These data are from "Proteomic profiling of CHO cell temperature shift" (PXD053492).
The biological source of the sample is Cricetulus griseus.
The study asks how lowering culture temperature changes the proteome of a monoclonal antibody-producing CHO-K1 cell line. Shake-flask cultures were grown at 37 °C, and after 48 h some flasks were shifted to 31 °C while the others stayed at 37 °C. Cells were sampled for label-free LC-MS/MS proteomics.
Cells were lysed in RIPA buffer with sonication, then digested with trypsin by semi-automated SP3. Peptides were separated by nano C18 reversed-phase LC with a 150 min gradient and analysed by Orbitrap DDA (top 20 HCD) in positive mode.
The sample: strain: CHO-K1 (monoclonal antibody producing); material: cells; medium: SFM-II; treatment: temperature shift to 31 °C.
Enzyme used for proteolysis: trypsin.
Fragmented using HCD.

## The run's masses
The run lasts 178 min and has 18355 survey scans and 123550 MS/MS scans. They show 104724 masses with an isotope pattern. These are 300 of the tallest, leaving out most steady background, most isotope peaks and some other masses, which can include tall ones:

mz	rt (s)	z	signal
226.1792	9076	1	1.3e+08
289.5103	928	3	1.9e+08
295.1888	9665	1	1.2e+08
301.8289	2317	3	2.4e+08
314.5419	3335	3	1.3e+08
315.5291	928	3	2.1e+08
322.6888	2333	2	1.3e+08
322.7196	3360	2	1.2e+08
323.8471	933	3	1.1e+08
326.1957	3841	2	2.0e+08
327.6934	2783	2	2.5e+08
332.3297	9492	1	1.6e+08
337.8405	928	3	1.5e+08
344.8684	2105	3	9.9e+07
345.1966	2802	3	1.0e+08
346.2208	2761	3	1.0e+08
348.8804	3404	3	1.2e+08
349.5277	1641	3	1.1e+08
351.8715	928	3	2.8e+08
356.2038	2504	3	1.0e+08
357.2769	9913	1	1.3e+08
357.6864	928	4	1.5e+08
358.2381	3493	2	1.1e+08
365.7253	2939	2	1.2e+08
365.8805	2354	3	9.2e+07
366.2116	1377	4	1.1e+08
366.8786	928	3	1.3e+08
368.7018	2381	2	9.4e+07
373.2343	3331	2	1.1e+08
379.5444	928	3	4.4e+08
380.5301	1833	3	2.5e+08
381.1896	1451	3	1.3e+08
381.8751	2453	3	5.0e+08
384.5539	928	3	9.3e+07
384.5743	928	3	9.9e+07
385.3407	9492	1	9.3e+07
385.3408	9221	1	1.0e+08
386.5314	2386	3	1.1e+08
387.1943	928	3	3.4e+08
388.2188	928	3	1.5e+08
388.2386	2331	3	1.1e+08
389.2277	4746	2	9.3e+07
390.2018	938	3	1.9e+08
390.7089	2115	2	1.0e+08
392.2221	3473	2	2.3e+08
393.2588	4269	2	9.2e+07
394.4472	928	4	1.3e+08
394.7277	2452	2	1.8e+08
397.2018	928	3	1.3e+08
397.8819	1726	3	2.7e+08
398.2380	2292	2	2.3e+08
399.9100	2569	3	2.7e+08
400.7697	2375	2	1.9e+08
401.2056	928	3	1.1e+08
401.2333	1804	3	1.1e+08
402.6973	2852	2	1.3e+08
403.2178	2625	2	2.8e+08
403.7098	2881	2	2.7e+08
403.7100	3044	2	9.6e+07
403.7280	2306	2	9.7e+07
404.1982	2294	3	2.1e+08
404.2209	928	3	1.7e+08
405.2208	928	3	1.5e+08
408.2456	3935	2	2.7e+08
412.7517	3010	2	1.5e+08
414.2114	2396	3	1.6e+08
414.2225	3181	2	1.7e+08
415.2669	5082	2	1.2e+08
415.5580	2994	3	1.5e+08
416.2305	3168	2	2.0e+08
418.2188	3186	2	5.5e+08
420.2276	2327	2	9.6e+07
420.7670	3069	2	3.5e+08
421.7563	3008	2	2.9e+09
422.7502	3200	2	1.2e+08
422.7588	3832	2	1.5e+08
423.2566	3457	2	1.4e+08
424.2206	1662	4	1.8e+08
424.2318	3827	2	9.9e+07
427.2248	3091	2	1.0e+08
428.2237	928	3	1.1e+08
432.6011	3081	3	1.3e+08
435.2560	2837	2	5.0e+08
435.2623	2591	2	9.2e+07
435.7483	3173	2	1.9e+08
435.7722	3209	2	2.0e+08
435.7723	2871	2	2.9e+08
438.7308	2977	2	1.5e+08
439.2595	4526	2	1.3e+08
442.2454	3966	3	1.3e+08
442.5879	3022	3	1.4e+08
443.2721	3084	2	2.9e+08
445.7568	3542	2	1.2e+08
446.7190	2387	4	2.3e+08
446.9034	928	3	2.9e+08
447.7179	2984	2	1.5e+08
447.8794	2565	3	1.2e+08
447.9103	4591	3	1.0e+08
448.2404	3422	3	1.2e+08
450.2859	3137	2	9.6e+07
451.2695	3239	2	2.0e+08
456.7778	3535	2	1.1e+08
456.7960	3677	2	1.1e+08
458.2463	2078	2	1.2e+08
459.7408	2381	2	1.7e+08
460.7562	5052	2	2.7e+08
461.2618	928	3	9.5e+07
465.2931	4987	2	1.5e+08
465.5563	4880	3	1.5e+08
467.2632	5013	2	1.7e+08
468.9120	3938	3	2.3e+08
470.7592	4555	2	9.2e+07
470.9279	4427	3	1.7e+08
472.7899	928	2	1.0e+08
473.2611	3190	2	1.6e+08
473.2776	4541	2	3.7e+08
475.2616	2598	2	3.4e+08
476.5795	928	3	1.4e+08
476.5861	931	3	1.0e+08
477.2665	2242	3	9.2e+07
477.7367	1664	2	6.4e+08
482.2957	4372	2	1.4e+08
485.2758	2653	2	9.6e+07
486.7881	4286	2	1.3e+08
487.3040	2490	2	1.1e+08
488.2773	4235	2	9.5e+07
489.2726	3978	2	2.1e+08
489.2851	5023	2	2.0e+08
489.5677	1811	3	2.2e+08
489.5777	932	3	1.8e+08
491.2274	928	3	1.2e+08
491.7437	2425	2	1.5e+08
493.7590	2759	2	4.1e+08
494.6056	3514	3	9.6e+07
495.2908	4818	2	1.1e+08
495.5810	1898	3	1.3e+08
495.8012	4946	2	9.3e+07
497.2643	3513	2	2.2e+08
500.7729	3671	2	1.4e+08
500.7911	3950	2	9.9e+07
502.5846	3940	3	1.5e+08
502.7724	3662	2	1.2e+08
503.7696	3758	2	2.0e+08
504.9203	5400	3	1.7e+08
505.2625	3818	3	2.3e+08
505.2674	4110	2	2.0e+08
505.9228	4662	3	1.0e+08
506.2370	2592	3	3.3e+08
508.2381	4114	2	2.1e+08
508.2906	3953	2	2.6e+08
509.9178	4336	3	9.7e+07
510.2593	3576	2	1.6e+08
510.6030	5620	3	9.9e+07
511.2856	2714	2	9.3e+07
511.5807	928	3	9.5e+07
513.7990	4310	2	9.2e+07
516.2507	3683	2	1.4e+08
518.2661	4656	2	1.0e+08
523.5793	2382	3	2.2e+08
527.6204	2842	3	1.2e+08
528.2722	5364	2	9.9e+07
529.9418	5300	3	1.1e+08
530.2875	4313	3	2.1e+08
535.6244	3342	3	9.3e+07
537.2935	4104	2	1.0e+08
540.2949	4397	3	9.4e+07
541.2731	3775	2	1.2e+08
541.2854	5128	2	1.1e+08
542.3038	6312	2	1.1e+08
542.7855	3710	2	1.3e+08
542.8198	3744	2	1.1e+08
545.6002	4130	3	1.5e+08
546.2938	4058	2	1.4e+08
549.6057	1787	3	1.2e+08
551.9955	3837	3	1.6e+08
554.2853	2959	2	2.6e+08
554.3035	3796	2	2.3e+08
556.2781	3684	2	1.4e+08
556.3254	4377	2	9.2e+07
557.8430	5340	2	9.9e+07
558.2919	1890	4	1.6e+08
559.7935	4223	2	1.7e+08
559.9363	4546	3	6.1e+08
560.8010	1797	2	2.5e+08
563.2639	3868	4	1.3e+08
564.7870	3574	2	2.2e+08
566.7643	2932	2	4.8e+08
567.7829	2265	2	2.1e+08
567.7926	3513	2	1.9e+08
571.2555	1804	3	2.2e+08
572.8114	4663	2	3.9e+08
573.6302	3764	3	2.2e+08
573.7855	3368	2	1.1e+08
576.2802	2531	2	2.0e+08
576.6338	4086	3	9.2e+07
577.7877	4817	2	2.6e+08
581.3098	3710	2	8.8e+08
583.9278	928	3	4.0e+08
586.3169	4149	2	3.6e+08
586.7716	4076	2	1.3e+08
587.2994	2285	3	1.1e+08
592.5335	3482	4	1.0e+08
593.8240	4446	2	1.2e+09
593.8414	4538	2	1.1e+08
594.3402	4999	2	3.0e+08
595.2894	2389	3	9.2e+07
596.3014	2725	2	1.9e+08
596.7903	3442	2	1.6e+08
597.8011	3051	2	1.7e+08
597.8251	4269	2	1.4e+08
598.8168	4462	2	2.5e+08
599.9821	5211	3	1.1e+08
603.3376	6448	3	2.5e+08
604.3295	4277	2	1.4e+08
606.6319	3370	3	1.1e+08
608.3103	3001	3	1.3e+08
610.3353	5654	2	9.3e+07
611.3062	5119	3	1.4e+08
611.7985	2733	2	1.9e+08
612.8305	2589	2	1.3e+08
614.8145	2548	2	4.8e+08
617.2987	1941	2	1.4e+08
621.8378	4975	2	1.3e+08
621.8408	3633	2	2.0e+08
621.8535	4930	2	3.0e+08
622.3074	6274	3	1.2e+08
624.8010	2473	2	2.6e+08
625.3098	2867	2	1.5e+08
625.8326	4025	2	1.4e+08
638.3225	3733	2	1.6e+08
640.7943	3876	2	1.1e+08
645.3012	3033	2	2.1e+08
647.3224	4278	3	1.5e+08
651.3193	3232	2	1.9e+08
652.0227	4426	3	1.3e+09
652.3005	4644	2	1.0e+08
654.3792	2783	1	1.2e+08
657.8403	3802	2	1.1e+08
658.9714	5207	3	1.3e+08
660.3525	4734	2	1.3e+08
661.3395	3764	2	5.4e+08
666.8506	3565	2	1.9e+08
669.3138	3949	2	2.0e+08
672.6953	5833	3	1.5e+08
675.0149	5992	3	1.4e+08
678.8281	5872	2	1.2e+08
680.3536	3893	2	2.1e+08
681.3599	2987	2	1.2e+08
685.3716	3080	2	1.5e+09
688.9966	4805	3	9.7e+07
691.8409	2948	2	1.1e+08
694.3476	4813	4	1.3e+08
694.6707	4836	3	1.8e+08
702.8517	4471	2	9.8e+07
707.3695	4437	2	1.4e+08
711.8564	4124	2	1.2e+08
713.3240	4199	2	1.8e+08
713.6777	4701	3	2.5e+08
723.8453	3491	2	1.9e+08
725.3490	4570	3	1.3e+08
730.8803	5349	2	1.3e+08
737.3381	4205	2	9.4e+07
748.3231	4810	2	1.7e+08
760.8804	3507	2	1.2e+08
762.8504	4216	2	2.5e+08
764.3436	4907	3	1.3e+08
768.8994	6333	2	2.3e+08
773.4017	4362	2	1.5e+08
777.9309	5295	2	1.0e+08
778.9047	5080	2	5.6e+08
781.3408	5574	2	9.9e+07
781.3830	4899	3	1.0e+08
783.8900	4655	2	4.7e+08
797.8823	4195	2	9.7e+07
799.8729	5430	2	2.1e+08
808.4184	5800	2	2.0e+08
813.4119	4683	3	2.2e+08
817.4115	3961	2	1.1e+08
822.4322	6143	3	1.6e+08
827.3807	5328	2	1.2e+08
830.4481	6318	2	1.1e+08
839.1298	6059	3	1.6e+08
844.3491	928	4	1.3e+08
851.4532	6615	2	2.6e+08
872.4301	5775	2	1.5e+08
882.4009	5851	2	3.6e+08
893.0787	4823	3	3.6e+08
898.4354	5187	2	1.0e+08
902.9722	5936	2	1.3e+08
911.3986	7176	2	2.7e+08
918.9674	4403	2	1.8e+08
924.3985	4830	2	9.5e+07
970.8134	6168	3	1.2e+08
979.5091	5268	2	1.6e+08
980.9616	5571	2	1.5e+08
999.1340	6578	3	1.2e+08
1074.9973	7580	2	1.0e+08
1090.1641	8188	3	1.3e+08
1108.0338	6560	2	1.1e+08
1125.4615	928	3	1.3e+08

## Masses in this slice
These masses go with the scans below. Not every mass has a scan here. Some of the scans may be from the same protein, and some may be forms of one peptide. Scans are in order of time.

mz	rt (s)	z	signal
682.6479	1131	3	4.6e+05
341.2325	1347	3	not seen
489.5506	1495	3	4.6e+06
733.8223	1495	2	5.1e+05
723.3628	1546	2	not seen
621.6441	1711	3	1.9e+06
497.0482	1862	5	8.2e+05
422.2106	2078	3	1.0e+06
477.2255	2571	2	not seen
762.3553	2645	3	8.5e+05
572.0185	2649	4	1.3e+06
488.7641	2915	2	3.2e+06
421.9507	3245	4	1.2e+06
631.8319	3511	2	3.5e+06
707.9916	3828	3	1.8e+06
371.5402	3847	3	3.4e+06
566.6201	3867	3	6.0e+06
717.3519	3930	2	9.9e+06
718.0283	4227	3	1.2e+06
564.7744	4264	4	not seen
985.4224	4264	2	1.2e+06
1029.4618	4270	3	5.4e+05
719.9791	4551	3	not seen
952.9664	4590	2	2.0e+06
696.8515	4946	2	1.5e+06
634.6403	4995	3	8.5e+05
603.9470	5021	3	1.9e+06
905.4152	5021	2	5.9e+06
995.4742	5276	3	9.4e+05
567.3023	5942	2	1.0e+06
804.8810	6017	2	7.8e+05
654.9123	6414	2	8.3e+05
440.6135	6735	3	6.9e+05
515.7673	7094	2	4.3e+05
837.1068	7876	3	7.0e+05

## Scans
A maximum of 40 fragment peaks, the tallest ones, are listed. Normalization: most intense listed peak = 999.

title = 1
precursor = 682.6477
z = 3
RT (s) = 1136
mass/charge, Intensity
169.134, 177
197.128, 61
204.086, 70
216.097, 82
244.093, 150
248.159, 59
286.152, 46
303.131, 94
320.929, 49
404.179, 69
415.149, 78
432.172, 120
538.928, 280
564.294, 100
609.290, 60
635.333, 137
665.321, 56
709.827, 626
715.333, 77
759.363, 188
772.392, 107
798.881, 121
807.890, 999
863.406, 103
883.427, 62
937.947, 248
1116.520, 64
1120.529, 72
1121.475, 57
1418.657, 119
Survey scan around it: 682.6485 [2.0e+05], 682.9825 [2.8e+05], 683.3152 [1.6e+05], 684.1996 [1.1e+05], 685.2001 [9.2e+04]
Candidate peptides: {"TSNEPVGGSTTDQHASASATK": "confident, 99%"}
Protein: Protein deacetylase HDAC6 (Hdac6, A0A8C2LUI2)
Annotated peaks: internal-PV-CO (169.13), internal-PV (197.13), internal-NE-CO (216.10), internal-NE (244.09), y2 (248.16), b3 (303.13), a4 (404.18), b4-NH3 (415.15), b4 (432.17), y6 (564.29), y12++ (609.29), y7 (635.33), y15++ (709.83), y16++ (759.36), y8 (772.39), y17-H2O++ (798.88), y17++ (807.89), y18-H2O++ (863.41), y9-NH3 (883.43), y11 (1116.52), y15 (1418.66)

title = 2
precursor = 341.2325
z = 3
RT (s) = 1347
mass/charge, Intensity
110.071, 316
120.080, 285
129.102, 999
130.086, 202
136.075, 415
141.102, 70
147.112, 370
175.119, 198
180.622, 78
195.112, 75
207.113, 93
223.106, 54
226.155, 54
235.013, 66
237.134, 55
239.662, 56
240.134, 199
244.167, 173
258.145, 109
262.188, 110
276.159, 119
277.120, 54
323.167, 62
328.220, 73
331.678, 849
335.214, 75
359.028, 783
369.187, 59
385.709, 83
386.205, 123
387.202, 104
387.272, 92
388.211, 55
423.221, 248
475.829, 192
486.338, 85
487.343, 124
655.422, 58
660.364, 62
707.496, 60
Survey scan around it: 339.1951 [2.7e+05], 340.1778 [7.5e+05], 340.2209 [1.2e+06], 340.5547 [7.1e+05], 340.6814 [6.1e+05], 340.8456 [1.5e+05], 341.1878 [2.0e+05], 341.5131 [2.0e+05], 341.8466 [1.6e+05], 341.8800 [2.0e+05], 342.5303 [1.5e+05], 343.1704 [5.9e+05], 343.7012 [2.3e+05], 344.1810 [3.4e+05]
Candidate peptides: {"KPAPLVLRK": "probable, 90%"}
Protein: Large ribosomal subunit protein eL31 (LOC100754795, A0A9J7FDK2)
Annotated peaks: y1-H2O (129.10), y1-NH3 (130.09), y1 (147.11), b2 (226.16)

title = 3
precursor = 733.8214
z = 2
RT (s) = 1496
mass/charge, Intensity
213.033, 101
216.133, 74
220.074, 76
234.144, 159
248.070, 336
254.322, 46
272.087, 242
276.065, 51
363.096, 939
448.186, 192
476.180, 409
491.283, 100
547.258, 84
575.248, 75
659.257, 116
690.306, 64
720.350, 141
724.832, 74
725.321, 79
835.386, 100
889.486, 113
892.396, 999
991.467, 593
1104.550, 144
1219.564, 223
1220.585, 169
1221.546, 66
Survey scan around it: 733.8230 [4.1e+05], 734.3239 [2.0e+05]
Candidate peptides: {"SC[Carbamidomethyl]DLVGDNDKESK": "confident, 99%"}
Protein: Cation-dependent mannose-6-phosphate receptor (M6pr, A0A8C2MCD2)
Annotated peaks: y2-H2O (216.13), a2 (220.07), y2 (234.14), b2 (248.07), internal-C[Carbamidomethyl]D (276.07), b3 (363.10), a4 (448.19), b4 (476.18), y4 (491.28), b5 (575.25), y12++ (690.31), y6 (720.35), y8 (892.40), y9 (991.47), y10 (1104.55)

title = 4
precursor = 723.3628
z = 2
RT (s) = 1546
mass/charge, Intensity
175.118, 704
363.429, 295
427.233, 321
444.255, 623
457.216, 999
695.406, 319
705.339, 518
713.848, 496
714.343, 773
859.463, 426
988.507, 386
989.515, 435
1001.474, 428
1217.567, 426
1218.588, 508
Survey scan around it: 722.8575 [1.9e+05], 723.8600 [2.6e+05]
Candidate peptides: none found

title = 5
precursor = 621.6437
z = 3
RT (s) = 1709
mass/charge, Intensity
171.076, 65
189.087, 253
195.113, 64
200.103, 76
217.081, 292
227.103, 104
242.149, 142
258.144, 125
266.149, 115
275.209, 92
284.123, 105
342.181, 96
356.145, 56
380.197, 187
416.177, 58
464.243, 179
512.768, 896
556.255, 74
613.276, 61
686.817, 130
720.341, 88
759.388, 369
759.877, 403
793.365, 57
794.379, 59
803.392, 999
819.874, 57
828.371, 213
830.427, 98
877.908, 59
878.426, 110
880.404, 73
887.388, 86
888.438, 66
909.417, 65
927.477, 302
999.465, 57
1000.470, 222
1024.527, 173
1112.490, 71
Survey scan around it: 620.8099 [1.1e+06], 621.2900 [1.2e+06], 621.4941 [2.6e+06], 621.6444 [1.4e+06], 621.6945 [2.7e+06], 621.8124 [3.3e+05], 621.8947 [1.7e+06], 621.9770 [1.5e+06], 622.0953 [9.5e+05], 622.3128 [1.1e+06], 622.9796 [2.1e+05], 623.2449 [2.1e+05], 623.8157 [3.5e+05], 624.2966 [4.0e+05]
Candidate peptides: {"SGLSGTRPQVSSESSQQK": "probable, 90%"}
Protein: Deoxynucleotidyltransferase terminal-interacting protein 2 (Dnttip2, G3IG95)
Annotated peaks: b3 (258.14), y14++ (759.88), y7 (793.37), y15++ (803.39), y8 (880.40), y17++ (888.44)

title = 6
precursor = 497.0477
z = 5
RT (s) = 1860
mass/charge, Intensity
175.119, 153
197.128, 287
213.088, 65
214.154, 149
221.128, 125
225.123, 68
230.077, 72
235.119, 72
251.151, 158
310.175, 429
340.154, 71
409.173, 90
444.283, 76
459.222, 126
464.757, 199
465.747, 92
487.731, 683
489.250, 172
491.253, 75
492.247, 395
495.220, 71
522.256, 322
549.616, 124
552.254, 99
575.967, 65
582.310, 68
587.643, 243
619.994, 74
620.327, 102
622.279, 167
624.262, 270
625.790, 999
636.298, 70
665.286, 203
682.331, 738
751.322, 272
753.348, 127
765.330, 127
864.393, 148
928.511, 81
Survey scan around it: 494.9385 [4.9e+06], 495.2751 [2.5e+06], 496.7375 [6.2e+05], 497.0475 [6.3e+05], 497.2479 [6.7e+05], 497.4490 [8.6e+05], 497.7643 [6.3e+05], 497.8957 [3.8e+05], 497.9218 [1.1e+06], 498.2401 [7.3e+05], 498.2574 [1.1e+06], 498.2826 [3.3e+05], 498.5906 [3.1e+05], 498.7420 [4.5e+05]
Candidate peptides: {"LHEDEPPQNMKPHPGSDKPLSK": "probable, 90%"}
Protein: Eukaryotic translation initiation factor 2A (Eif2a, A0A8C2MH21)
Annotated peaks: b2 (251.15), y9+++ (310.18), y4 (444.28), y9++ (464.76), b4 (495.22), y16+++ (587.64), y17+++ (619.99), y17+++ iso1 (620.33), b5 (624.26), y9 (928.51)

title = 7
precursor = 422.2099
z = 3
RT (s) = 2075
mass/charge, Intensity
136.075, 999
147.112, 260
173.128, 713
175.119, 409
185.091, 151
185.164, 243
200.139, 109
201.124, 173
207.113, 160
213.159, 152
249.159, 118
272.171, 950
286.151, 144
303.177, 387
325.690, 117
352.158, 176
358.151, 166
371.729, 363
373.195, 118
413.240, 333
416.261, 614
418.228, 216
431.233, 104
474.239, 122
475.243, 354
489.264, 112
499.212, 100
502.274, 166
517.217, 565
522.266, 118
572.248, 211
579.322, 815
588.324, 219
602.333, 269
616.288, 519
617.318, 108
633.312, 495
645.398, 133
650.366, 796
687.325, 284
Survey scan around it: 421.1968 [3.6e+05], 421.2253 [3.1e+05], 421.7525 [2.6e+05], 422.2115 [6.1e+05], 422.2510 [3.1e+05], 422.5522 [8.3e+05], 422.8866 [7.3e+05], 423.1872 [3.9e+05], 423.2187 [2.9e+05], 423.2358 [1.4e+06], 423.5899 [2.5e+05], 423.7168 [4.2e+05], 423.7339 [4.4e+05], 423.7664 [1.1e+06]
Candidate peptides: {"EMAQRAFQQR": "likely, 75%"}
Annotated peaks: y1 (175.12), y2-NH3 (286.15), y2 (303.18), y3 (431.23), b5 (616.29), b6 (687.33)

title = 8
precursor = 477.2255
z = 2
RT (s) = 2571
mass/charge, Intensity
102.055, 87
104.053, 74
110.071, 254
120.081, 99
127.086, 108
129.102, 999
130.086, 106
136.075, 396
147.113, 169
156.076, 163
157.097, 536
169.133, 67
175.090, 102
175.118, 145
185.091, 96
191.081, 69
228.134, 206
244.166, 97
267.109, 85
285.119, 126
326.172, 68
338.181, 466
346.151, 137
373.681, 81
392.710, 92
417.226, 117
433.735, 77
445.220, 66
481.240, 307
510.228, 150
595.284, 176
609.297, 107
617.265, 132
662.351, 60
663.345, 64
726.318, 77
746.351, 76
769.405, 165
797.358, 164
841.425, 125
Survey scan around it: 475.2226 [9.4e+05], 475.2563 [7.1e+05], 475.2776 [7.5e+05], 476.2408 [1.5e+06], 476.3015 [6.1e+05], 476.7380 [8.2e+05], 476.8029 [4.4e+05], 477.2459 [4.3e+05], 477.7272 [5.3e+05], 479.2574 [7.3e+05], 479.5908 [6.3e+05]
Candidate peptides: {"GVAMNPVEH": "confident, 99%"}
Protein: Large ribosomal subunit protein uL2 (Rpl8, A0A8C2QD22)
Annotated peaks: imm. E (102.06), imm. M (104.05), imm. H (110.07), a2 (129.10), y1 (156.08), b2 (157.10), b3 (228.13), y2-H2O (267.11), y2 (285.12), internal-PVE (326.17), y4 (481.24), y5 (595.28), y6 (726.32), y7 (797.36)

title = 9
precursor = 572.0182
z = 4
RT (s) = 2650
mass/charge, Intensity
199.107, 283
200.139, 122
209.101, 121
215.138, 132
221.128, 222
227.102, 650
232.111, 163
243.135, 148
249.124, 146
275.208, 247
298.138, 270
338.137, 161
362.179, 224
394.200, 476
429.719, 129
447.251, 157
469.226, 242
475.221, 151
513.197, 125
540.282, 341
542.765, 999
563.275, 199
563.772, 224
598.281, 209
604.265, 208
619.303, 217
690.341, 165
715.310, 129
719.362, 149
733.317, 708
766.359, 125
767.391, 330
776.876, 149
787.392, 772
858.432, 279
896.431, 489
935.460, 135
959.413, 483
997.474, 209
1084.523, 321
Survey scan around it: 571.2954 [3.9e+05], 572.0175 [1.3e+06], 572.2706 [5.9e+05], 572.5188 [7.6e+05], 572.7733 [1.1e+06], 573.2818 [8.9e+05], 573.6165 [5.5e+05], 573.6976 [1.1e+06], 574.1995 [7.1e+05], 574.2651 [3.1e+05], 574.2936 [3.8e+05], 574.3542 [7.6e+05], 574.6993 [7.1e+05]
Candidate peptides: {"KSC[Carbamidomethyl]VEEPELEPEAPAGDGDKK": "confident, 99%"}
Protein: Heparin binding growth factor (Hdgf, A0A8C2LZG3)
Annotated peaks: b2-NH3 (199.11), internal-EL-CO (215.14), internal-EP (227.10), internal-EL (243.14), y2 (275.21), internal-PEA (298.14), y11+++ (362.18), y8++ (394.20), y9++ (429.72), y4 (447.25), internal-EPEL (469.23), y11++ (542.77), y12-H2O++ (598.28), y6 (619.30), y7 (690.34), b6-H2O (715.31), b6 (733.32), y15++ (776.88), y8 (787.39), y9 (858.43), b8 (959.41), y11 (1084.52)

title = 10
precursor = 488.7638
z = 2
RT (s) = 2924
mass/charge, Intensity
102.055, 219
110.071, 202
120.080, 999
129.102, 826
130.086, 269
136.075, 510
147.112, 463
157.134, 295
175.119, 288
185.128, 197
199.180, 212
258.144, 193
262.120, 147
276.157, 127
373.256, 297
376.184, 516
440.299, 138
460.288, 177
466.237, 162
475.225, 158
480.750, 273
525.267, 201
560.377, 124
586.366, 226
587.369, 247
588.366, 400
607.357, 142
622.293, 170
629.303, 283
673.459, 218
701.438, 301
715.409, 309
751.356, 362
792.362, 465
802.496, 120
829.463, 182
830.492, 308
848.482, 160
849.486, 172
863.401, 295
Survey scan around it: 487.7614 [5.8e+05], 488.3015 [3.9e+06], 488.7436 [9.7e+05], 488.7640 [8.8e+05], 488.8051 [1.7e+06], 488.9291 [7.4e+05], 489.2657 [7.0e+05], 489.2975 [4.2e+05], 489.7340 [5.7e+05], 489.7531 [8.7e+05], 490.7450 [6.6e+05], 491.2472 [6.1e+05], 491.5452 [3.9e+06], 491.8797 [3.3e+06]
Candidate peptides: {"FNENVVVR": "confident, 99%"}
Protein: Galectin (Lgals9, A0A9J7GD15)
Annotated peaks: imm. E (102.06), imm. F (120.08), y1 (175.12), b2 (262.12), y3 (373.26), y5 (586.37), y6 (715.41), y7 (829.46)

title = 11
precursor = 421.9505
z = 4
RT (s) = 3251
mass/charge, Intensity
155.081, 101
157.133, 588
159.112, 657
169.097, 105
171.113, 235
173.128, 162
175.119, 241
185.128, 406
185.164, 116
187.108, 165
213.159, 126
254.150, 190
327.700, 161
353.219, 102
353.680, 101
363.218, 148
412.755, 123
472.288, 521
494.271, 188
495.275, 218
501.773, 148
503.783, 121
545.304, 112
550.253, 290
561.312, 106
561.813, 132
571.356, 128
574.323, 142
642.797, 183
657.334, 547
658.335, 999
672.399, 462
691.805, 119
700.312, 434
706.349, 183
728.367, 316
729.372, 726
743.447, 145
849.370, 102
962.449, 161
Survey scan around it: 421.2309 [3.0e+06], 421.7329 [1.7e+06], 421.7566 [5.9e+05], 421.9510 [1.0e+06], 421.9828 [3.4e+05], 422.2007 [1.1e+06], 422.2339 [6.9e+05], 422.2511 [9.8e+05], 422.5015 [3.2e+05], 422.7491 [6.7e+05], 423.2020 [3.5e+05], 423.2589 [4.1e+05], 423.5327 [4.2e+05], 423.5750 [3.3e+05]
Candidate peptides: {"VSVDGQHLC[Carbamidomethyl]DYVHR": "confident, 99%"}
Protein: Galectin (Lgals9, A0A9J7GD15)
Annotated peaks: a2 (159.11), b2-H2O (169.10), y1 (175.12), b2 (187.11), y8++ (550.25), y10++ (642.80), y11++ (700.31), y6 (849.37), y7 (962.45)

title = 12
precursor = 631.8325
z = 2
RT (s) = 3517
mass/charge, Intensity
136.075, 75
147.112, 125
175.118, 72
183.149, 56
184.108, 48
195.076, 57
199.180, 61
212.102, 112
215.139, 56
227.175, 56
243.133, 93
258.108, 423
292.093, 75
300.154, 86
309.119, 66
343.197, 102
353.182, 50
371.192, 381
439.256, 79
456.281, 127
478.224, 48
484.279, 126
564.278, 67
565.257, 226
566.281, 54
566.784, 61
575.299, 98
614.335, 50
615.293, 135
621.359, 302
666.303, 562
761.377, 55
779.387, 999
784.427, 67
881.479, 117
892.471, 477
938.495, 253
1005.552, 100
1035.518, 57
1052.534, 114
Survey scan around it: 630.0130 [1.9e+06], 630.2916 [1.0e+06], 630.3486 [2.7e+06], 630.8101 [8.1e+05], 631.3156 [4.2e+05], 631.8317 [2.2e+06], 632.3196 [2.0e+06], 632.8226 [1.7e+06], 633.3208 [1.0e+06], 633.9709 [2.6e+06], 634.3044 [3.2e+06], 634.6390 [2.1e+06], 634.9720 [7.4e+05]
Candidate peptides: {"AGELILTSESSR": "confident, 99%"}
Protein: Large ribosomal subunit protein mL62 (I79_000944, G3GTG0)
Annotated peaks: y1 (175.12), internal-LI-CO (199.18), internal-LT (215.14), internal-LI (227.18), internal-EL (243.13), b3 (258.11), internal-GEL (300.15), a4 (343.20), b4-H2O (353.18), b4 (371.19), a5 (456.28), y4 (478.22), b5 (484.28), y5 (565.26), y6 (666.30), y7-H2O (761.38), y7 (779.39), y8 (892.47), y9 (1005.55)
Probable second peptide in the scan: NPNGPYPYTLK, 2+, precursor 632.32. Ions: y1 (147.11), b2 (212.10), y5 (621.36), y6 (784.43), y7 (881.48), y8 (938.50), y9 (1052.53)

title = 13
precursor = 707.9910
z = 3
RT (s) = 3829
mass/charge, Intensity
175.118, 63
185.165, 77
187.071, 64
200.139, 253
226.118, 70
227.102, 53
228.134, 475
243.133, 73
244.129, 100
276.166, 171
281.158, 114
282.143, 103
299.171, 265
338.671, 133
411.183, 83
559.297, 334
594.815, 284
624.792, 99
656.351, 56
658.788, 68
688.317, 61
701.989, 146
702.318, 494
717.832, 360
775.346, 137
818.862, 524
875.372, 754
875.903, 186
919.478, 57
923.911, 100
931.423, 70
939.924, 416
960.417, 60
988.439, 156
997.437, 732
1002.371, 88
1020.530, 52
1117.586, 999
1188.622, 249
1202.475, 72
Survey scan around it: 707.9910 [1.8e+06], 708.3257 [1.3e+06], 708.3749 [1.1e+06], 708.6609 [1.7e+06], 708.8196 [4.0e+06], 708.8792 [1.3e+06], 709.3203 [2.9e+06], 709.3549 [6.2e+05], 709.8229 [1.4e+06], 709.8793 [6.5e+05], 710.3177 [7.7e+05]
Candidate peptides: {"KDELSDWSLAGEDDRETR": "confident, 99%"}
Protein: RNA-binding protein FXR1 (FXR1, O70523)
Annotated peaks: y1 (175.12), internal-GE (187.07), b2-H2O (226.12), b2-NH3 (227.10), internal-EL (243.13), b2 (244.13), y2 (276.17), y4++ (281.16), y5++ (338.67), y11++ (624.79), b6 (688.32), p-H2O+++ (701.99), p-NH3+++ (702.32), y12++ (717.83), y13++ (775.35), y14++ (818.86), b16++ (923.91), y16++ (939.92), y17-H2O++ (988.44), y17++ (997.44)
Probable second peptide in the scan: NLAPTWEELSKK, 2+, precursor 708.38. Ions: b2 (228.13), b3 (299.17), y8 (1020.53), y9 (1117.59), y10 (1188.62)

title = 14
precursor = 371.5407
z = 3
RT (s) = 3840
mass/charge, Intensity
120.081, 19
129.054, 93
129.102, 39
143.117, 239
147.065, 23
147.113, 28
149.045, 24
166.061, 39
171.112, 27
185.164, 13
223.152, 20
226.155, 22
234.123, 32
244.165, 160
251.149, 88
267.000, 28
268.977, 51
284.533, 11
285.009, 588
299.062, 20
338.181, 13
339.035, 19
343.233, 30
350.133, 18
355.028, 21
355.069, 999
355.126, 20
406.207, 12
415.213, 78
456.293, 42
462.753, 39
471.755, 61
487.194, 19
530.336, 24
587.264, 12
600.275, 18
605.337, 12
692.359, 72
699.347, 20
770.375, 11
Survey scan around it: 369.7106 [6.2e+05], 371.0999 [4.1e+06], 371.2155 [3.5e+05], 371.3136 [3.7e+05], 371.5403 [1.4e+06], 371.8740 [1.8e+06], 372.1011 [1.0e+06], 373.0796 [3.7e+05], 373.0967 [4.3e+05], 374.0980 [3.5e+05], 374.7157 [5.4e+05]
Candidate peptides: {"GLLHSFDVPK": "confident, 99%"}
Protein: Eukaryotic translation initiation factor 2A (Eif2a, A0A8C2MH21)
Annotated peaks: imm. F (120.08), y1-H2O (129.10), a2 (143.12), y1 (147.11), b2 (171.11), y2-H2O (226.16), y2 (244.17), internal-LHS (338.18), y3 (343.23), internal-SFD (350.13), y7-H2O++ (406.21), y7++ (415.21), y8-H2O++ (462.75), y8++ (471.76), internal-HSFD (487.19), y6 (692.36), b7 (770.38)

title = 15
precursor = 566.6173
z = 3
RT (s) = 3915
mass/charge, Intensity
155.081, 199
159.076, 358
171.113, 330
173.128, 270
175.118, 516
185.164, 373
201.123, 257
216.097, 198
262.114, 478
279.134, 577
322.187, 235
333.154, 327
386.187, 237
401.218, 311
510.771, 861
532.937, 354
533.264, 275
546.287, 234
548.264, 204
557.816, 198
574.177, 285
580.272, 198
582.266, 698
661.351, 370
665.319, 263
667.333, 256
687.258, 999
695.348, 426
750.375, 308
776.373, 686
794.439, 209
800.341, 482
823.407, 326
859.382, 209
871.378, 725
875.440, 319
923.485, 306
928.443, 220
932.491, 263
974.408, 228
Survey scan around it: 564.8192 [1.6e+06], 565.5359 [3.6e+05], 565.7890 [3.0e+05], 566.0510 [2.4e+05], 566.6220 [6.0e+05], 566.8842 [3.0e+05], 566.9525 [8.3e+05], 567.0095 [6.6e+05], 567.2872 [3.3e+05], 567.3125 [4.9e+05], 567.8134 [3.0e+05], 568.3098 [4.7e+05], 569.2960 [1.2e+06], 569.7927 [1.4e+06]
Candidate peptides: {"TPGLSADKNFYLEDK": "probable, 90%"}
Protein: Deoxynucleotidyltransferase terminal-interacting protein 2 (Dnttip2, G3IG95)
Annotated peaks: a2 (171.11), y14+++ (532.94), y11++ (665.32), y5 (667.33), y13++ (750.38), b14++ (776.37), y7 (928.44)

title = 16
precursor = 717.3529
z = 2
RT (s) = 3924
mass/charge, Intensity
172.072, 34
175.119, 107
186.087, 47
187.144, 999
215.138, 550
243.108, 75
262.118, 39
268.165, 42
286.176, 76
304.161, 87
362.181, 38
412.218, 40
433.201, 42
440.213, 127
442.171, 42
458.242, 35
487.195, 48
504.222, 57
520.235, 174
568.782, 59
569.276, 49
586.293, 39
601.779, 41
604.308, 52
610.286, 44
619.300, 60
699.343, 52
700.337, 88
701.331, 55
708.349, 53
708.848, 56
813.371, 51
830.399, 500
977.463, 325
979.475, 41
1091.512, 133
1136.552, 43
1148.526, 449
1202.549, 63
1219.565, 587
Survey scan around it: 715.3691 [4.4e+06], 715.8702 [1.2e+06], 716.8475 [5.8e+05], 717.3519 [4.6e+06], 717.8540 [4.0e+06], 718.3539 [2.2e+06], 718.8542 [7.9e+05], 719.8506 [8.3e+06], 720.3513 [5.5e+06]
Candidate peptides: {"TLAGNFNPVSEER": "confident, 99%"}
Protein: Cation-dependent mannose-6-phosphate receptor (M6pr, A0A8C2MCD2)
Annotated peaks: internal-GN (172.07), y1 (175.12), a2 (187.14), b2 (215.14), internal-AGN (243.11), internal-NF (262.12), b3-H2O (268.17), b3 (286.18), y2 (304.16), y3 (433.20), b5-NH3 (440.21), internal-FNPV (458.24), y4 (520.24), b6-H2O (586.29), y11-NH3++ (601.78), b6 (604.31), y11++ (610.29), y5 (619.30), b7-H2O (700.34), b7-NH3 (701.33), p-H2O++ (708.35), p-NH3++ (708.85), y7-NH3 (813.37), y7 (830.40), y8 (977.46), y9 (1091.51), y10 (1148.53), y11-NH3 (1202.55), y11 (1219.57)

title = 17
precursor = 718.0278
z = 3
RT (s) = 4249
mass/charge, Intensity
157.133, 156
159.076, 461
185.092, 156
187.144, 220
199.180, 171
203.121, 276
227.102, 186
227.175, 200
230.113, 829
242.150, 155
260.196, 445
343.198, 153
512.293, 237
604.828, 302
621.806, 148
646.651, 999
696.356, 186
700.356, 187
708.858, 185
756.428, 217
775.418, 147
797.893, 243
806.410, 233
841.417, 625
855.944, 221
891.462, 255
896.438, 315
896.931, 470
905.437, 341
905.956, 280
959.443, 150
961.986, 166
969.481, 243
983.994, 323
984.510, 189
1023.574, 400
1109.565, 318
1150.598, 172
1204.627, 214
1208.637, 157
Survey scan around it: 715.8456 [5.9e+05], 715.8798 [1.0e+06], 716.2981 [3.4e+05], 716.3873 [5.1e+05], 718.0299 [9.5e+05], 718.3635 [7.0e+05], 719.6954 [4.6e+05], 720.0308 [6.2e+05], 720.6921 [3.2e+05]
Candidate peptides: {"SAALQSTQSQEEFKLEDLK": "probable, 90%"}
Protein: Axin interactor, dorsalization-associated protein (Aida, A0A3L7HI62)
Annotated peaks: b2 (159.08), b3 (230.11), y2 (260.20), b4 (343.20), y13++ (797.89), y14++ (841.42), y15-H2O++ (896.44), y15-NH3++ (896.93), y15++ (905.44), y16++ (961.99), y9 (1150.60)

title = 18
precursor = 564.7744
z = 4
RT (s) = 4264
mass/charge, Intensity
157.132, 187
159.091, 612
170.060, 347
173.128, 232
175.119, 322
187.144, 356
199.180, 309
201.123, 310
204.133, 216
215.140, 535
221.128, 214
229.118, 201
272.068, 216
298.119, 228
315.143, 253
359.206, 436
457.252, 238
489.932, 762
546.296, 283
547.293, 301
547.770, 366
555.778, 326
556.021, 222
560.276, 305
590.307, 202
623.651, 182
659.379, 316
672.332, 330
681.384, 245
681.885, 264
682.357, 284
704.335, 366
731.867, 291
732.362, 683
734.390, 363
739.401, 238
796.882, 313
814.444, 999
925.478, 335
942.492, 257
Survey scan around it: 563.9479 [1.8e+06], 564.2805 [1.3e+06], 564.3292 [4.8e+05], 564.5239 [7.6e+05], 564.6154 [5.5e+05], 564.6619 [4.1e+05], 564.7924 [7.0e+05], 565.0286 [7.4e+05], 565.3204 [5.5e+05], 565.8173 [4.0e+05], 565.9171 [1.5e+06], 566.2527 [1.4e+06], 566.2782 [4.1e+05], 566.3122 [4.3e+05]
Candidate peptides: unknown

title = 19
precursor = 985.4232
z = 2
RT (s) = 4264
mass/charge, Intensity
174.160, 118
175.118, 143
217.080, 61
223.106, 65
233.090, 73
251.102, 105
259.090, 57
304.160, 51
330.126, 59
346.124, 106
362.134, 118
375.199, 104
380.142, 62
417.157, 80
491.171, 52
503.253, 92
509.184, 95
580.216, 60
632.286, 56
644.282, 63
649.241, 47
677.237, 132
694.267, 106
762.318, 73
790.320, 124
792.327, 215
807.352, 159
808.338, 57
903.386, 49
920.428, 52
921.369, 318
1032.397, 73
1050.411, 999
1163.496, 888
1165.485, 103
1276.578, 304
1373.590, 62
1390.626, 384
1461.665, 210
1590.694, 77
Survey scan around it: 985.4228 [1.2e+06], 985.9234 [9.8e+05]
Candidate peptides: {"YSEEANLIEEC[Carbamidomethyl]EQAER": "confident, 99%"}
Protein: ERO1-like protein alpha (Ero1a, A0A8C2LW91)
Annotated peaks: y1 (175.12), internal-SE (217.08), a2 (223.11), b2-H2O (233.09), b2 (251.10), internal-EE (259.09), y2 (304.16), internal-EEA (330.13), internal-SEE (346.12), b3-H2O (362.13), y3 (375.20), b3 (380.14), internal-SEEA (417.16), b4-H2O (491.17), y4 (503.25), b4 (509.18), b5 (580.22), b6-NH3 (677.24), b6 (694.27), b7-NH3 (790.32), y6 (792.33), b7 (807.35), b8 (920.43), y7 (921.37), y8-H2O (1032.40), y8 (1050.41), y9 (1163.50), y10 (1276.58), y11-NH3 (1373.59), y11 (1390.63), y12 (1461.67), y13 (1590.69)

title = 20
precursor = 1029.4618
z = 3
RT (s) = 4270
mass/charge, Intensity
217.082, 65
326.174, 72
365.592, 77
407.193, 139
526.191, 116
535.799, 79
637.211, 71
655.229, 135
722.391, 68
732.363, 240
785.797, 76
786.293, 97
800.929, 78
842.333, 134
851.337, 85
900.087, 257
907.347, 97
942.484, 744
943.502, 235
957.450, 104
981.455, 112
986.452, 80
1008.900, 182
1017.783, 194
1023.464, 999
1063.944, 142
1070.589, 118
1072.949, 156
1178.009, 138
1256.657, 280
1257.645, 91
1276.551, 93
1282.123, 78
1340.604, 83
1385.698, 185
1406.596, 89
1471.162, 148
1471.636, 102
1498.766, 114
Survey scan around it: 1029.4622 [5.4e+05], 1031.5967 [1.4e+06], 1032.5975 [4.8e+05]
Candidate peptides: {"ESGDHEEEDKEMATLEGEKPLPVEMEK": "probable, 90%"}
Protein: Heparin binding growth factor (Hdgf, A0A8C2LZG3)
Annotated peaks: b2 (217.08), y3 (407.19), b5 (526.19), y9++ (535.80), b6-H2O (637.21), b6 (655.23), y6 (732.36), b14-H2O++ (785.80), b14-NH3++ (786.29), b15-H2O++ (842.33), b15++ (851.34), b16-NH3++ (907.35), y8 (942.48), y17-NH3++ (957.45), y26+++ (986.45), b18++ (1008.90), p-H2O+++ (1023.46), b19-H2O++ (1063.94), y9 (1070.59), b19++ (1072.95), b21++ (1178.01), y11 (1256.66), b24++ (1340.60), y12 (1385.70), y13 (1498.77)

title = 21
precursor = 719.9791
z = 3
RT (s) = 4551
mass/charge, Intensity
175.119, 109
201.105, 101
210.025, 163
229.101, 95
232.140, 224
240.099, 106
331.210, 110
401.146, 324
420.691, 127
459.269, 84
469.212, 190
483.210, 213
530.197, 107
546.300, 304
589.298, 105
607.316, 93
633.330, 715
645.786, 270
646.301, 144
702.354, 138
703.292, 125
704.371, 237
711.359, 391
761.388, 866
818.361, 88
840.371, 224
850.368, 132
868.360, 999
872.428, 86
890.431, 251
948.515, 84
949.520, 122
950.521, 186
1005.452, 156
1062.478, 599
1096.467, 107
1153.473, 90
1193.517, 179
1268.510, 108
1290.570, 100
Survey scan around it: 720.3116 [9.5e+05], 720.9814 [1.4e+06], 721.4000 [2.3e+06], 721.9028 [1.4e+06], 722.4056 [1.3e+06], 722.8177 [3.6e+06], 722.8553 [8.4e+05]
Candidate peptides: {"YDHGTFFPMGDEGASSQVGR": "confident, 99%"}
Protein: Protein deacetylase HDAC6 (Hdac6, A0A8C2LUI2)
Annotated peaks: y1 (175.12), internal-PM-CO (201.11), internal-PM (229.10), y2 (232.14), y3 (331.21), internal-PMGD (401.15), y4 (459.27), b8++ (483.21), y5 (546.30), y6 (633.33), y13++ (645.79), y7 (704.37), y8 (761.39), a7 (840.37), b7 (868.36), y9-H2O (872.43), y9 (890.43), y10 (1005.45), y11 (1062.48), b10 (1153.47), y12 (1193.52), b11 (1268.51), y13 (1290.57)

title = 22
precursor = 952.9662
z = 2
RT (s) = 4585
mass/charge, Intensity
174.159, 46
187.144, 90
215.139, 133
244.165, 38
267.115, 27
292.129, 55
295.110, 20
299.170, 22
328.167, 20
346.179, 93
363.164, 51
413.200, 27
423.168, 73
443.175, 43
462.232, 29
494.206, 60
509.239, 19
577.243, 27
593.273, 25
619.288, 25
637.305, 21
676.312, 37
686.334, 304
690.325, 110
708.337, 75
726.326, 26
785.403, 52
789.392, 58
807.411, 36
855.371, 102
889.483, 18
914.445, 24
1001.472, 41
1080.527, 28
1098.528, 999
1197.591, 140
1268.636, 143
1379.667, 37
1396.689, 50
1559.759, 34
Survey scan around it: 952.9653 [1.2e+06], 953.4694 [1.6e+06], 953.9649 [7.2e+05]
Candidate peptides: {"TIMYQAVPSEVPSEEPK": "confident, 99%"}
Protein: Eukaryotic translation initiation factor 2A (Eif2a, A0A8C2MH21)
Annotated peaks: a2 (187.14), b2 (215.14), y2 (244.17), internal-MY-CO (267.12), internal-YQ (292.13), internal-MY (295.11), internal-QAV (299.17), b3-H2O (328.17), b3 (346.18), internal-YQA (363.16), internal-VPSE (413.20), internal-MYQ (423.17), internal-PSEE (443.18), internal-YQAV (462.23), internal-MYQA (494.21), b4 (509.24), b5-H2O (619.29), b5 (637.31), y6 (686.33), b6-H2O (690.33), b6 (708.34), y7 (785.40), b7-H2O (789.39), b7 (807.41), y8 (914.45), y9 (1001.47), y10-H2O (1080.53), y10 (1098.53), y11 (1197.59), y12 (1268.64), y13-NH3 (1379.67), y13 (1396.69), y14 (1559.76)

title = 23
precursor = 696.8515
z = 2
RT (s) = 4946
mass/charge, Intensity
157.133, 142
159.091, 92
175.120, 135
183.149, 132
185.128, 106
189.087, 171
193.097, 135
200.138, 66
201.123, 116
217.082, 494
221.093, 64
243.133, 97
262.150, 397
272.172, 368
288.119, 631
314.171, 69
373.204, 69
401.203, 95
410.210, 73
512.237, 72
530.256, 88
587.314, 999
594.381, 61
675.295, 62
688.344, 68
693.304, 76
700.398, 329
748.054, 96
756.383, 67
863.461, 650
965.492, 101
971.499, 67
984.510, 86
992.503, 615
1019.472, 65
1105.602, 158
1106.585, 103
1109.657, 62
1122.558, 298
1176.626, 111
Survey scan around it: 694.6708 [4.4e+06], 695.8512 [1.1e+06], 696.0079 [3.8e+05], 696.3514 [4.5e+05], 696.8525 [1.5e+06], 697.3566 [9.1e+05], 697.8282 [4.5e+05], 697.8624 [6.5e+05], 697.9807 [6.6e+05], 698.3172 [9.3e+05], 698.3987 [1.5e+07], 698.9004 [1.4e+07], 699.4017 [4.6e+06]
Candidate peptides: {"SEALEYIPIDSR": "confident, 99%"}
Protein: Lysine rich nucleolar protein 1 (A0A8C2MVE3)
Annotated peaks: internal-AL-CO (157.13), y1 (175.12), internal-AL (185.13), a2 (189.09), b2 (217.08), internal-LE (243.13), y2 (262.15), b3 (288.12), internal-EAL (314.17), b4 (401.20), b5-H2O (512.24), y5 (587.31), b6-H2O (675.30), p-NH3++ (688.34), b6 (693.30), y6 (700.40), y7 (863.46), y8 (992.50), y10 (1176.63)

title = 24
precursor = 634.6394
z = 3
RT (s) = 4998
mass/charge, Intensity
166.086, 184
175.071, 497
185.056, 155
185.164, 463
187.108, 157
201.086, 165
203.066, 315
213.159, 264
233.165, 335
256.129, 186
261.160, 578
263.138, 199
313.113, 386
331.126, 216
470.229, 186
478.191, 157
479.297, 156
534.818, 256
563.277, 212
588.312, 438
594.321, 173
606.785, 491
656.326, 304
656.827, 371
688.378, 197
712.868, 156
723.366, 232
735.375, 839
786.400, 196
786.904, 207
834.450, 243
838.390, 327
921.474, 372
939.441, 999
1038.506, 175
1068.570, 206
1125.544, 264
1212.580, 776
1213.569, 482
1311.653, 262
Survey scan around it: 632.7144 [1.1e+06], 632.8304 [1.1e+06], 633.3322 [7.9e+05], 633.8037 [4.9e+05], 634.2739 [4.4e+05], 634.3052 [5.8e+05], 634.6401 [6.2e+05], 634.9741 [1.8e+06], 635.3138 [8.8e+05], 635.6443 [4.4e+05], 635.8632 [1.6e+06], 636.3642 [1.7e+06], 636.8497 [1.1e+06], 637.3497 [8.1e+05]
Candidate peptides: {"DSQFLVSSVTDEDFGKK": "confident, 99%"}
Protein: NF-X1-type zinc finger protein NFXL1 (I79_024771, G3ILK3)
Annotated peaks: a2 (175.07), b2-H2O (185.06), internal-LV-CO (185.16), internal-VS (187.11), b2 (203.07), internal-LV (213.16), internal-FL-CO (233.17), internal-FL (261.16), b3-H2O (313.11), b3 (331.13), y8++ (470.23), b4 (478.19), y4 (479.30), y10++ (563.28), y5 (594.32), y11++ (606.79), y12++ (656.33), y12++ iso1 (656.83), y13++ (712.87), y6 (723.37), y14++ (786.40), y14++ iso1 (786.90), y7 (838.39), y8 (939.44), y9 (1038.51), y10 (1125.54), y11 (1212.58), y12 (1311.65)

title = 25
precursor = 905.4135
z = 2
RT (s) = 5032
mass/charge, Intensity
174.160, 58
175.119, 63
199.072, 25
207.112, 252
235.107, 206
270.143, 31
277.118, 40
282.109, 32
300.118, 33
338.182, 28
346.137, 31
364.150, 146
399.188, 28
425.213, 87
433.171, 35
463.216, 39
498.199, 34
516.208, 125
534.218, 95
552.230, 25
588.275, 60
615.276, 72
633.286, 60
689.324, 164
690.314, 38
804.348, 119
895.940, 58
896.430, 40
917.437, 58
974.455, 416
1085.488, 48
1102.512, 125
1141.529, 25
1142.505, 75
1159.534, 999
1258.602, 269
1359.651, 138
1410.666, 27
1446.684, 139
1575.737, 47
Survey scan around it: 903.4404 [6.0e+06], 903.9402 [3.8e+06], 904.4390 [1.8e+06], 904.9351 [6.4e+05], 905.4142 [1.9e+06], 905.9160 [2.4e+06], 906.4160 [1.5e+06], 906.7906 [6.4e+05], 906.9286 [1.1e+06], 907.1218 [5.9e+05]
Candidate peptides: {"SFESTVGQGLDTYSYR": "confident, 99%"}
Protein: Cation-dependent mannose-6-phosphate receptor (M6pr, A0A8C2MCD2)
Annotated peaks: y1 (175.12), a2 (207.11), b2 (235.11), internal-FE (277.12), y2 (338.18), b3-H2O (346.14), b3 (364.15), y3 (425.21), b4-H2O (433.17), b5-H2O (534.22), b5 (552.23), y4 (588.28), b6-H2O (633.29), y5 (689.32), b7-H2O (690.31), y6 (804.35), y7 (917.44), y8 (974.46), y9-NH3 (1085.49), y9 (1102.51), y10-H2O (1141.53), y10-NH3 (1142.51), y10 (1159.53), y11 (1258.60), y12 (1359.65), y13 (1446.68), y14 (1575.74)

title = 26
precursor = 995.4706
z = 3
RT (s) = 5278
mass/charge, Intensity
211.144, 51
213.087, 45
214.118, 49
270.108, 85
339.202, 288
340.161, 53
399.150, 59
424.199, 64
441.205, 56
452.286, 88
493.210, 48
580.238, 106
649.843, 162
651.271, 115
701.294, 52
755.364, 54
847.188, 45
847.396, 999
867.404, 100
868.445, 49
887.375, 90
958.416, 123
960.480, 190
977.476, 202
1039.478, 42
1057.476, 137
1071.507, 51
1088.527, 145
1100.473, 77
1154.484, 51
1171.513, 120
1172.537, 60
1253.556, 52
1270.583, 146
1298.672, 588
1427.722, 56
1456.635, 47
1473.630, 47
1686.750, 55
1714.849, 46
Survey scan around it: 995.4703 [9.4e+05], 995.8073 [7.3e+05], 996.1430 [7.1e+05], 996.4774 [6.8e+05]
Candidate peptides: {"NVPNQTTSEEAVGETEPIQIPVASC[Carbamidomethyl]ADK": "confident, 99%"}
Protein: Protein deacetylase HDAC6 (Hdac6, A0A8C2LUI2)
Annotated peaks: internal-PI (211.14), b2 (214.12), internal-PIQ (339.20), internal-PNQ (340.16), y8++ (424.20), internal-PNQT (441.21), internal-PIQI (452.29), y4 (493.21), y5 (580.24), y12++ (649.84), y6 (651.27), b7 (755.36), y8 (847.40), y9 (960.48), y10-NH3 (1071.51), y10 (1088.53), b10 (1100.47), b11-NH3 (1154.48), b11 (1171.51), b12-NH3 (1253.56), b12 (1270.58), y12 (1298.67), y13 (1427.72), b14 (1456.64), b16 (1686.75), y16 (1714.85)

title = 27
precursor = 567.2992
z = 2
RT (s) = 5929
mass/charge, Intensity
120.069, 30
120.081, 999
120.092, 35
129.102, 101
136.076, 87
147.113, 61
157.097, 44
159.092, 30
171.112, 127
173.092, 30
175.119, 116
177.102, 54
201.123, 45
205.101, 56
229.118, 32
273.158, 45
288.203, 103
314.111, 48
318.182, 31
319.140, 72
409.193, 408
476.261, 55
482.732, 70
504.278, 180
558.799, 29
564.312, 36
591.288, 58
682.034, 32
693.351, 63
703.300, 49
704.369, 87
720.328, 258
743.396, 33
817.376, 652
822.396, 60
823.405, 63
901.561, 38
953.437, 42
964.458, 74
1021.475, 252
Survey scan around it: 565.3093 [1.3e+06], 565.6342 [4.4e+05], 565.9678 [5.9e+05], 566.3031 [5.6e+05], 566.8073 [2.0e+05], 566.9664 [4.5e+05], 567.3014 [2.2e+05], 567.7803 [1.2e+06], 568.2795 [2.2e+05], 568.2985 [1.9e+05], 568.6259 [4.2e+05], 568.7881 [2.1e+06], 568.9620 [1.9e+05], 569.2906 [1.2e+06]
Candidate peptides: {"GVRYDEPLGK": "confident, 98%"}
Protein: Tubulin-folding cofactor B (Tbcb, A0A9J7GNU9)
Annotated peaks: a2 (129.10), imm. Y (136.08), y1 (147.11), b2 (157.10), b7++ (409.19), b4 (476.26), b5 (591.29), b6-NH3 (703.30), b6 (720.33), b7 (817.38)

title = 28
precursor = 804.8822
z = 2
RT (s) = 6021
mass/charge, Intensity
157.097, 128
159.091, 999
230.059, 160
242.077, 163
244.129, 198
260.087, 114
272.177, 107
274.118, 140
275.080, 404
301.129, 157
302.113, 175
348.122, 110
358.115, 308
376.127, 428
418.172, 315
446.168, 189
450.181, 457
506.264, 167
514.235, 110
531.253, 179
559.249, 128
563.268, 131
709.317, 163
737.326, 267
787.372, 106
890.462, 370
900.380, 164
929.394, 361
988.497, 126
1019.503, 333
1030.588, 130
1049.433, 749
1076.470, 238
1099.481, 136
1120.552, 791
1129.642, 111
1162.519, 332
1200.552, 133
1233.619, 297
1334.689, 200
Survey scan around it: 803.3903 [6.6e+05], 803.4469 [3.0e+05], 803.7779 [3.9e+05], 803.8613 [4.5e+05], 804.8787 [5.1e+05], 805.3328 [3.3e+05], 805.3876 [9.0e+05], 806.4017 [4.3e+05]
Candidate peptides: {"C[Carbamidomethyl]NTLTEGDLVDLMK": "probable, 90%"}
Protein: Carbonyl reductase (NADPH) (CHO-CR, Q9JJN7)
Annotated peaks: b2 (275.08), b3-H2O (358.12), b3 (376.13), y4 (506.26), y8 (890.46), y9 (1019.50), y10 (1120.55), y12 (1334.69)

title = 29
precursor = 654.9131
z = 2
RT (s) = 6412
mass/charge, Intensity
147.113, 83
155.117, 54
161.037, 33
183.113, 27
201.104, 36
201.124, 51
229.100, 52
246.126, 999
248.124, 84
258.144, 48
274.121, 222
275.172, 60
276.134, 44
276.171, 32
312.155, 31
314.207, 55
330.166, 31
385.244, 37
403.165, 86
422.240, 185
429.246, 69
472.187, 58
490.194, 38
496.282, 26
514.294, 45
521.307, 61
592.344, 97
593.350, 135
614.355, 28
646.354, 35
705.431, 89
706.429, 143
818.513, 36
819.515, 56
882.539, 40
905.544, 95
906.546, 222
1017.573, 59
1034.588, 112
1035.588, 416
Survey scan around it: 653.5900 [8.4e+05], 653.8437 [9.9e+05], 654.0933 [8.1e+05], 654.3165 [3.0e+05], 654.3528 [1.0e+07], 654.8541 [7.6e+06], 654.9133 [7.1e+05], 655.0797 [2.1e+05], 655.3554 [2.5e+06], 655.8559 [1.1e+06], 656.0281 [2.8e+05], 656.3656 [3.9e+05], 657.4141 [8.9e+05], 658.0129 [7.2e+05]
Candidate peptides: {"SIIIAGIVLPNAK": "probable, 90%"}
Protein: Galectin (Lgals9, A0A9J7GD15)
Annotated peaks: y1 (147.11), b2-H2O (183.11), b2 (201.12), b3 (314.21), y4 (429.25), y9 (882.54)

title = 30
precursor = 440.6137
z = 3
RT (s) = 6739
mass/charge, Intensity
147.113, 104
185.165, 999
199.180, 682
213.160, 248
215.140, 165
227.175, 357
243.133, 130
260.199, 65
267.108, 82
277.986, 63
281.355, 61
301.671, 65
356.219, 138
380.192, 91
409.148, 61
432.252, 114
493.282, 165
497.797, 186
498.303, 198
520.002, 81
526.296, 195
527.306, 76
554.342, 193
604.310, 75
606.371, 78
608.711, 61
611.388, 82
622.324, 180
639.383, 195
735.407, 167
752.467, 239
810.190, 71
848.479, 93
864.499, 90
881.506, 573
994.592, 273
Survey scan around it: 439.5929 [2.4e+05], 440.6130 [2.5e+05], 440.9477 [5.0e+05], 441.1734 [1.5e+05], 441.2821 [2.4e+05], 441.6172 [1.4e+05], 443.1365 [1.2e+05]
Candidate peptides: {"VLLLEILHEIK": "confident, 99%"}
Protein: ERO1-like protein alpha (Ero1a, A0A8C2LW91)
Annotated peaks: y1 (147.11), a2 (185.17), internal-LL-CO (199.18), b2 (213.16), internal-LE-CO (215.14), internal-LL (227.18), internal-LE (243.13), y2 (260.20), internal-HE (267.11), internal-LLE (356.22), internal-LHE (380.19), y7-H2O++ (432.25), y8++ (497.80), y8++ iso1 (498.30), y4 (526.30), y9++ (554.34), y5 (639.38), y6 (752.47), y7 (881.51), y8 (994.59)

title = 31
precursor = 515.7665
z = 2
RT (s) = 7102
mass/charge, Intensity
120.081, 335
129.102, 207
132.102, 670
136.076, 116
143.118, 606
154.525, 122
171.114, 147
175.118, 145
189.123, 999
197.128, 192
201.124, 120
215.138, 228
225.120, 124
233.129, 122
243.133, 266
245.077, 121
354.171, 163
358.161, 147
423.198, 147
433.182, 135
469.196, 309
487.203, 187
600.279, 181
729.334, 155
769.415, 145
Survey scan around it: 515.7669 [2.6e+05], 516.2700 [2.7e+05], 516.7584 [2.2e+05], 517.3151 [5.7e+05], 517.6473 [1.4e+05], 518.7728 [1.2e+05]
Candidate peptides: {"ELEDLELGI": "possible, 50%", "ELEDLELGL": "possible, 50%"}
Protein: Eukaryotic translation initiation factor 2A (Eif2a, A0A8C2MH21)
Annotated peaks for the first candidate: y1 (132.10), y2-H2O (171.11), y2 (189.12), a2 (215.14), b2-H2O (225.12), b2 (243.13), internal-ED (245.08), internal-LED (358.16), b4-H2O (469.20), b4 (487.20), b6 (729.33)

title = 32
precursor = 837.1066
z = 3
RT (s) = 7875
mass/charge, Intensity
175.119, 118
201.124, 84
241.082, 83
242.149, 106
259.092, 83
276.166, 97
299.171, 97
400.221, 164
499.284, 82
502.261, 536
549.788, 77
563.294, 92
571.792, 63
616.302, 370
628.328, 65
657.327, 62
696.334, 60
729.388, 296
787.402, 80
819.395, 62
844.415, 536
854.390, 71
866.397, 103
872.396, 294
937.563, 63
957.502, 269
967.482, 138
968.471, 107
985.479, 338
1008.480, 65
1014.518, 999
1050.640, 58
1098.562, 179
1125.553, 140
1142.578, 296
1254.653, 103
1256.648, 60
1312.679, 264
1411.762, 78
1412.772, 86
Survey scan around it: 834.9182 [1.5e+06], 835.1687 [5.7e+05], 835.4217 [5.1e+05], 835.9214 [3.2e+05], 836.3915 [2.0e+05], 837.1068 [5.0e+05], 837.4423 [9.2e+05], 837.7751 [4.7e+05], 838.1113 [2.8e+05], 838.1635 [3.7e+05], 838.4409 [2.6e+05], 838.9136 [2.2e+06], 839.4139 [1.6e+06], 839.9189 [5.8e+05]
Candidate peptides: {"LSQAVEEDLIVGLQGLDLNPETR": "confident, 99%"}
Protein: Protein deacetylase HDAC6 (Hdac6, A0A8C2LUI2)
Annotated peaks: y1 (175.12), b2 (201.12), internal-EE-H2O (241.08), internal-LQ (242.15), internal-EE (259.09), y2 (276.17), internal-QAV (299.17), b4 (400.22), b5 (499.28), y4 (502.26), y10++ (571.79), y5 (616.30), b6 (628.33), y6 (729.39), y7 (844.42), b8-H2O (854.39), b8 (872.40), y8 (957.50), b9 (985.48), y9 (1014.52), b10 (1098.56), y10-NH3 (1125.55), y10 (1142.58), b12 (1254.65), y12 (1312.68), y13 (1411.76), y13 iso1 (1412.77)

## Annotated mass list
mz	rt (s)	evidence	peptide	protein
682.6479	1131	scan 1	TSNEPVGGSTTDQHASASATK	Hdac6
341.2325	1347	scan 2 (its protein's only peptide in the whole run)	KPAPLVLRK	Large ribosomal subunit protein eL31 (A0A9J7FDK2) (rests on one peptide)
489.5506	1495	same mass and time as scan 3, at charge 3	SC[Carbamidomethyl]DLVGDNDKESK	M6pr
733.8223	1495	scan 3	SC[Carbamidomethyl]DLVGDNDKESK	M6pr
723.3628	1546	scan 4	unknown	-
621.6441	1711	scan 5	SGLSGTRPQVSSESSQQK	Dnttip2
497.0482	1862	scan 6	LHEDEPPQNMKPHPGSDKPLSK	Eif2a
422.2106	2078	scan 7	EMAQRAFQQR (uncertain)	-
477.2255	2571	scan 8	GVAMNPVEH	Rpl8
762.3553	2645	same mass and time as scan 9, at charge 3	KSC[Carbamidomethyl]VEEPELEPEAPAGDGDKK	Hdgf
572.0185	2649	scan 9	KSC[Carbamidomethyl]VEEPELEPEAPAGDGDKK	Hdgf
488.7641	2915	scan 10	FNENVVVR	Lgals9
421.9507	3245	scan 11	VSVDGQHLC[Carbamidomethyl]DYVHR	Lgals9
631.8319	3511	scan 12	AGELILTSESSR	Large ribosomal subunit protein mL62 (G3GTG0)
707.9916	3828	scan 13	KDELSDWSLAGEDDRETR	FXR1
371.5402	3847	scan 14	GLLHSFDVPK	Eif2a
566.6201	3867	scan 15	TPGLSADKNFYLEDK	Dnttip2
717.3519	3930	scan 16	TLAGNFNPVSEER	M6pr
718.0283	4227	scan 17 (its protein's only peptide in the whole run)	SAALQSTQSQEEFKLEDLK	Aida (rests on one peptide)
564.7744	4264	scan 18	unknown	-
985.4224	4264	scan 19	YSEEANLIEEC[Carbamidomethyl]EQAER	Ero1a
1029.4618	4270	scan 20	ESGDHEEEDKEMATLEGEKPLPVEMEK	Hdgf
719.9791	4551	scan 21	YDHGTFFPMGDEGASSQVGR	Hdac6
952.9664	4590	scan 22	TIMYQAVPSEVPSEEPK	Eif2a
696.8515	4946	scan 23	SEALEYIPIDSR	Lysine rich nucleolar protein 1 (A0A8C2MVE3)
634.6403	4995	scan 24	DSQFLVSSVTDEDFGKK	NF-X1-type zinc finger protein NFXL1 (G3ILK3)
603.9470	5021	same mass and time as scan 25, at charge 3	SFESTVGQGLDTYSYR	M6pr
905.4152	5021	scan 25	SFESTVGQGLDTYSYR	M6pr
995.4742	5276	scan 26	NVPNQTTSEEAVGETEPIQIPVASC[Carbamidomethyl]ADK	Hdac6
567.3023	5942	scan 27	GVRYDEPLGK	Tbcb
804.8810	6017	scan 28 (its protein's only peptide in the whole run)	C[Carbamidomethyl]NTLTEGDLVDLMK	CHO-CR (rests on one peptide)
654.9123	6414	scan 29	SIIIAGIVLPNAK	Lgals9
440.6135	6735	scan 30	VLLLEILHEIK	Ero1a
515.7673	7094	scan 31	ELEDLELGI (I or L uncertain)	Eif2a
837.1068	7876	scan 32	LSQAVEEDLIVGLQGLDLNPETR	Hdac6

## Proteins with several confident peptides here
- Scans 1, 21, 26 and 32: 4 peptides of Protein deacetylase HDAC6 (Hdac6, A0A8C2LUI2). These scans cover residues 71-93, 686-705 and 918-966 of its 1148 residues.
- Scans 3, 16 and 25: 3 peptides of Cation-dependent mannose-6-phosphate receptor (M6pr, A0A8C2MCD2). These scans cover residues 32-44, 60-75 and 150-162 of its 278 residues.
- Scans 5 and 15: 2 peptides of Deoxynucleotidyltransferase terminal-interacting protein 2 (Dnttip2, G3IG95). These scans cover residues 6-23 and 497-511 of its 758 residues.
- Scans 6, 14, 22 and 31: 4 peptides of Eukaryotic translation initiation factor 2A (Eif2a, A0A8C2MH21). These scans cover residues 78-87, 435-451, 471-492 and 584-592 of its 592 residues.
- Scans 9 and 20: 2 peptides of Heparin binding growth factor (Hdgf, A0A8C2LZG3). These scans cover residues 106-126 and 171-197 of its 237 residues.
- Scans 10, 11 and 29: 3 peptides of Galectin (Lgals9, A0A9J7GD15). These scans cover residues 237-249, 269-276 and 316-329 of its 352 residues.
- Scans 19 and 30: 2 peptides of ERO1-like protein alpha (Ero1a, A0A8C2LW91). These scans cover residues 120-135 and 341-351 of its 467 residues.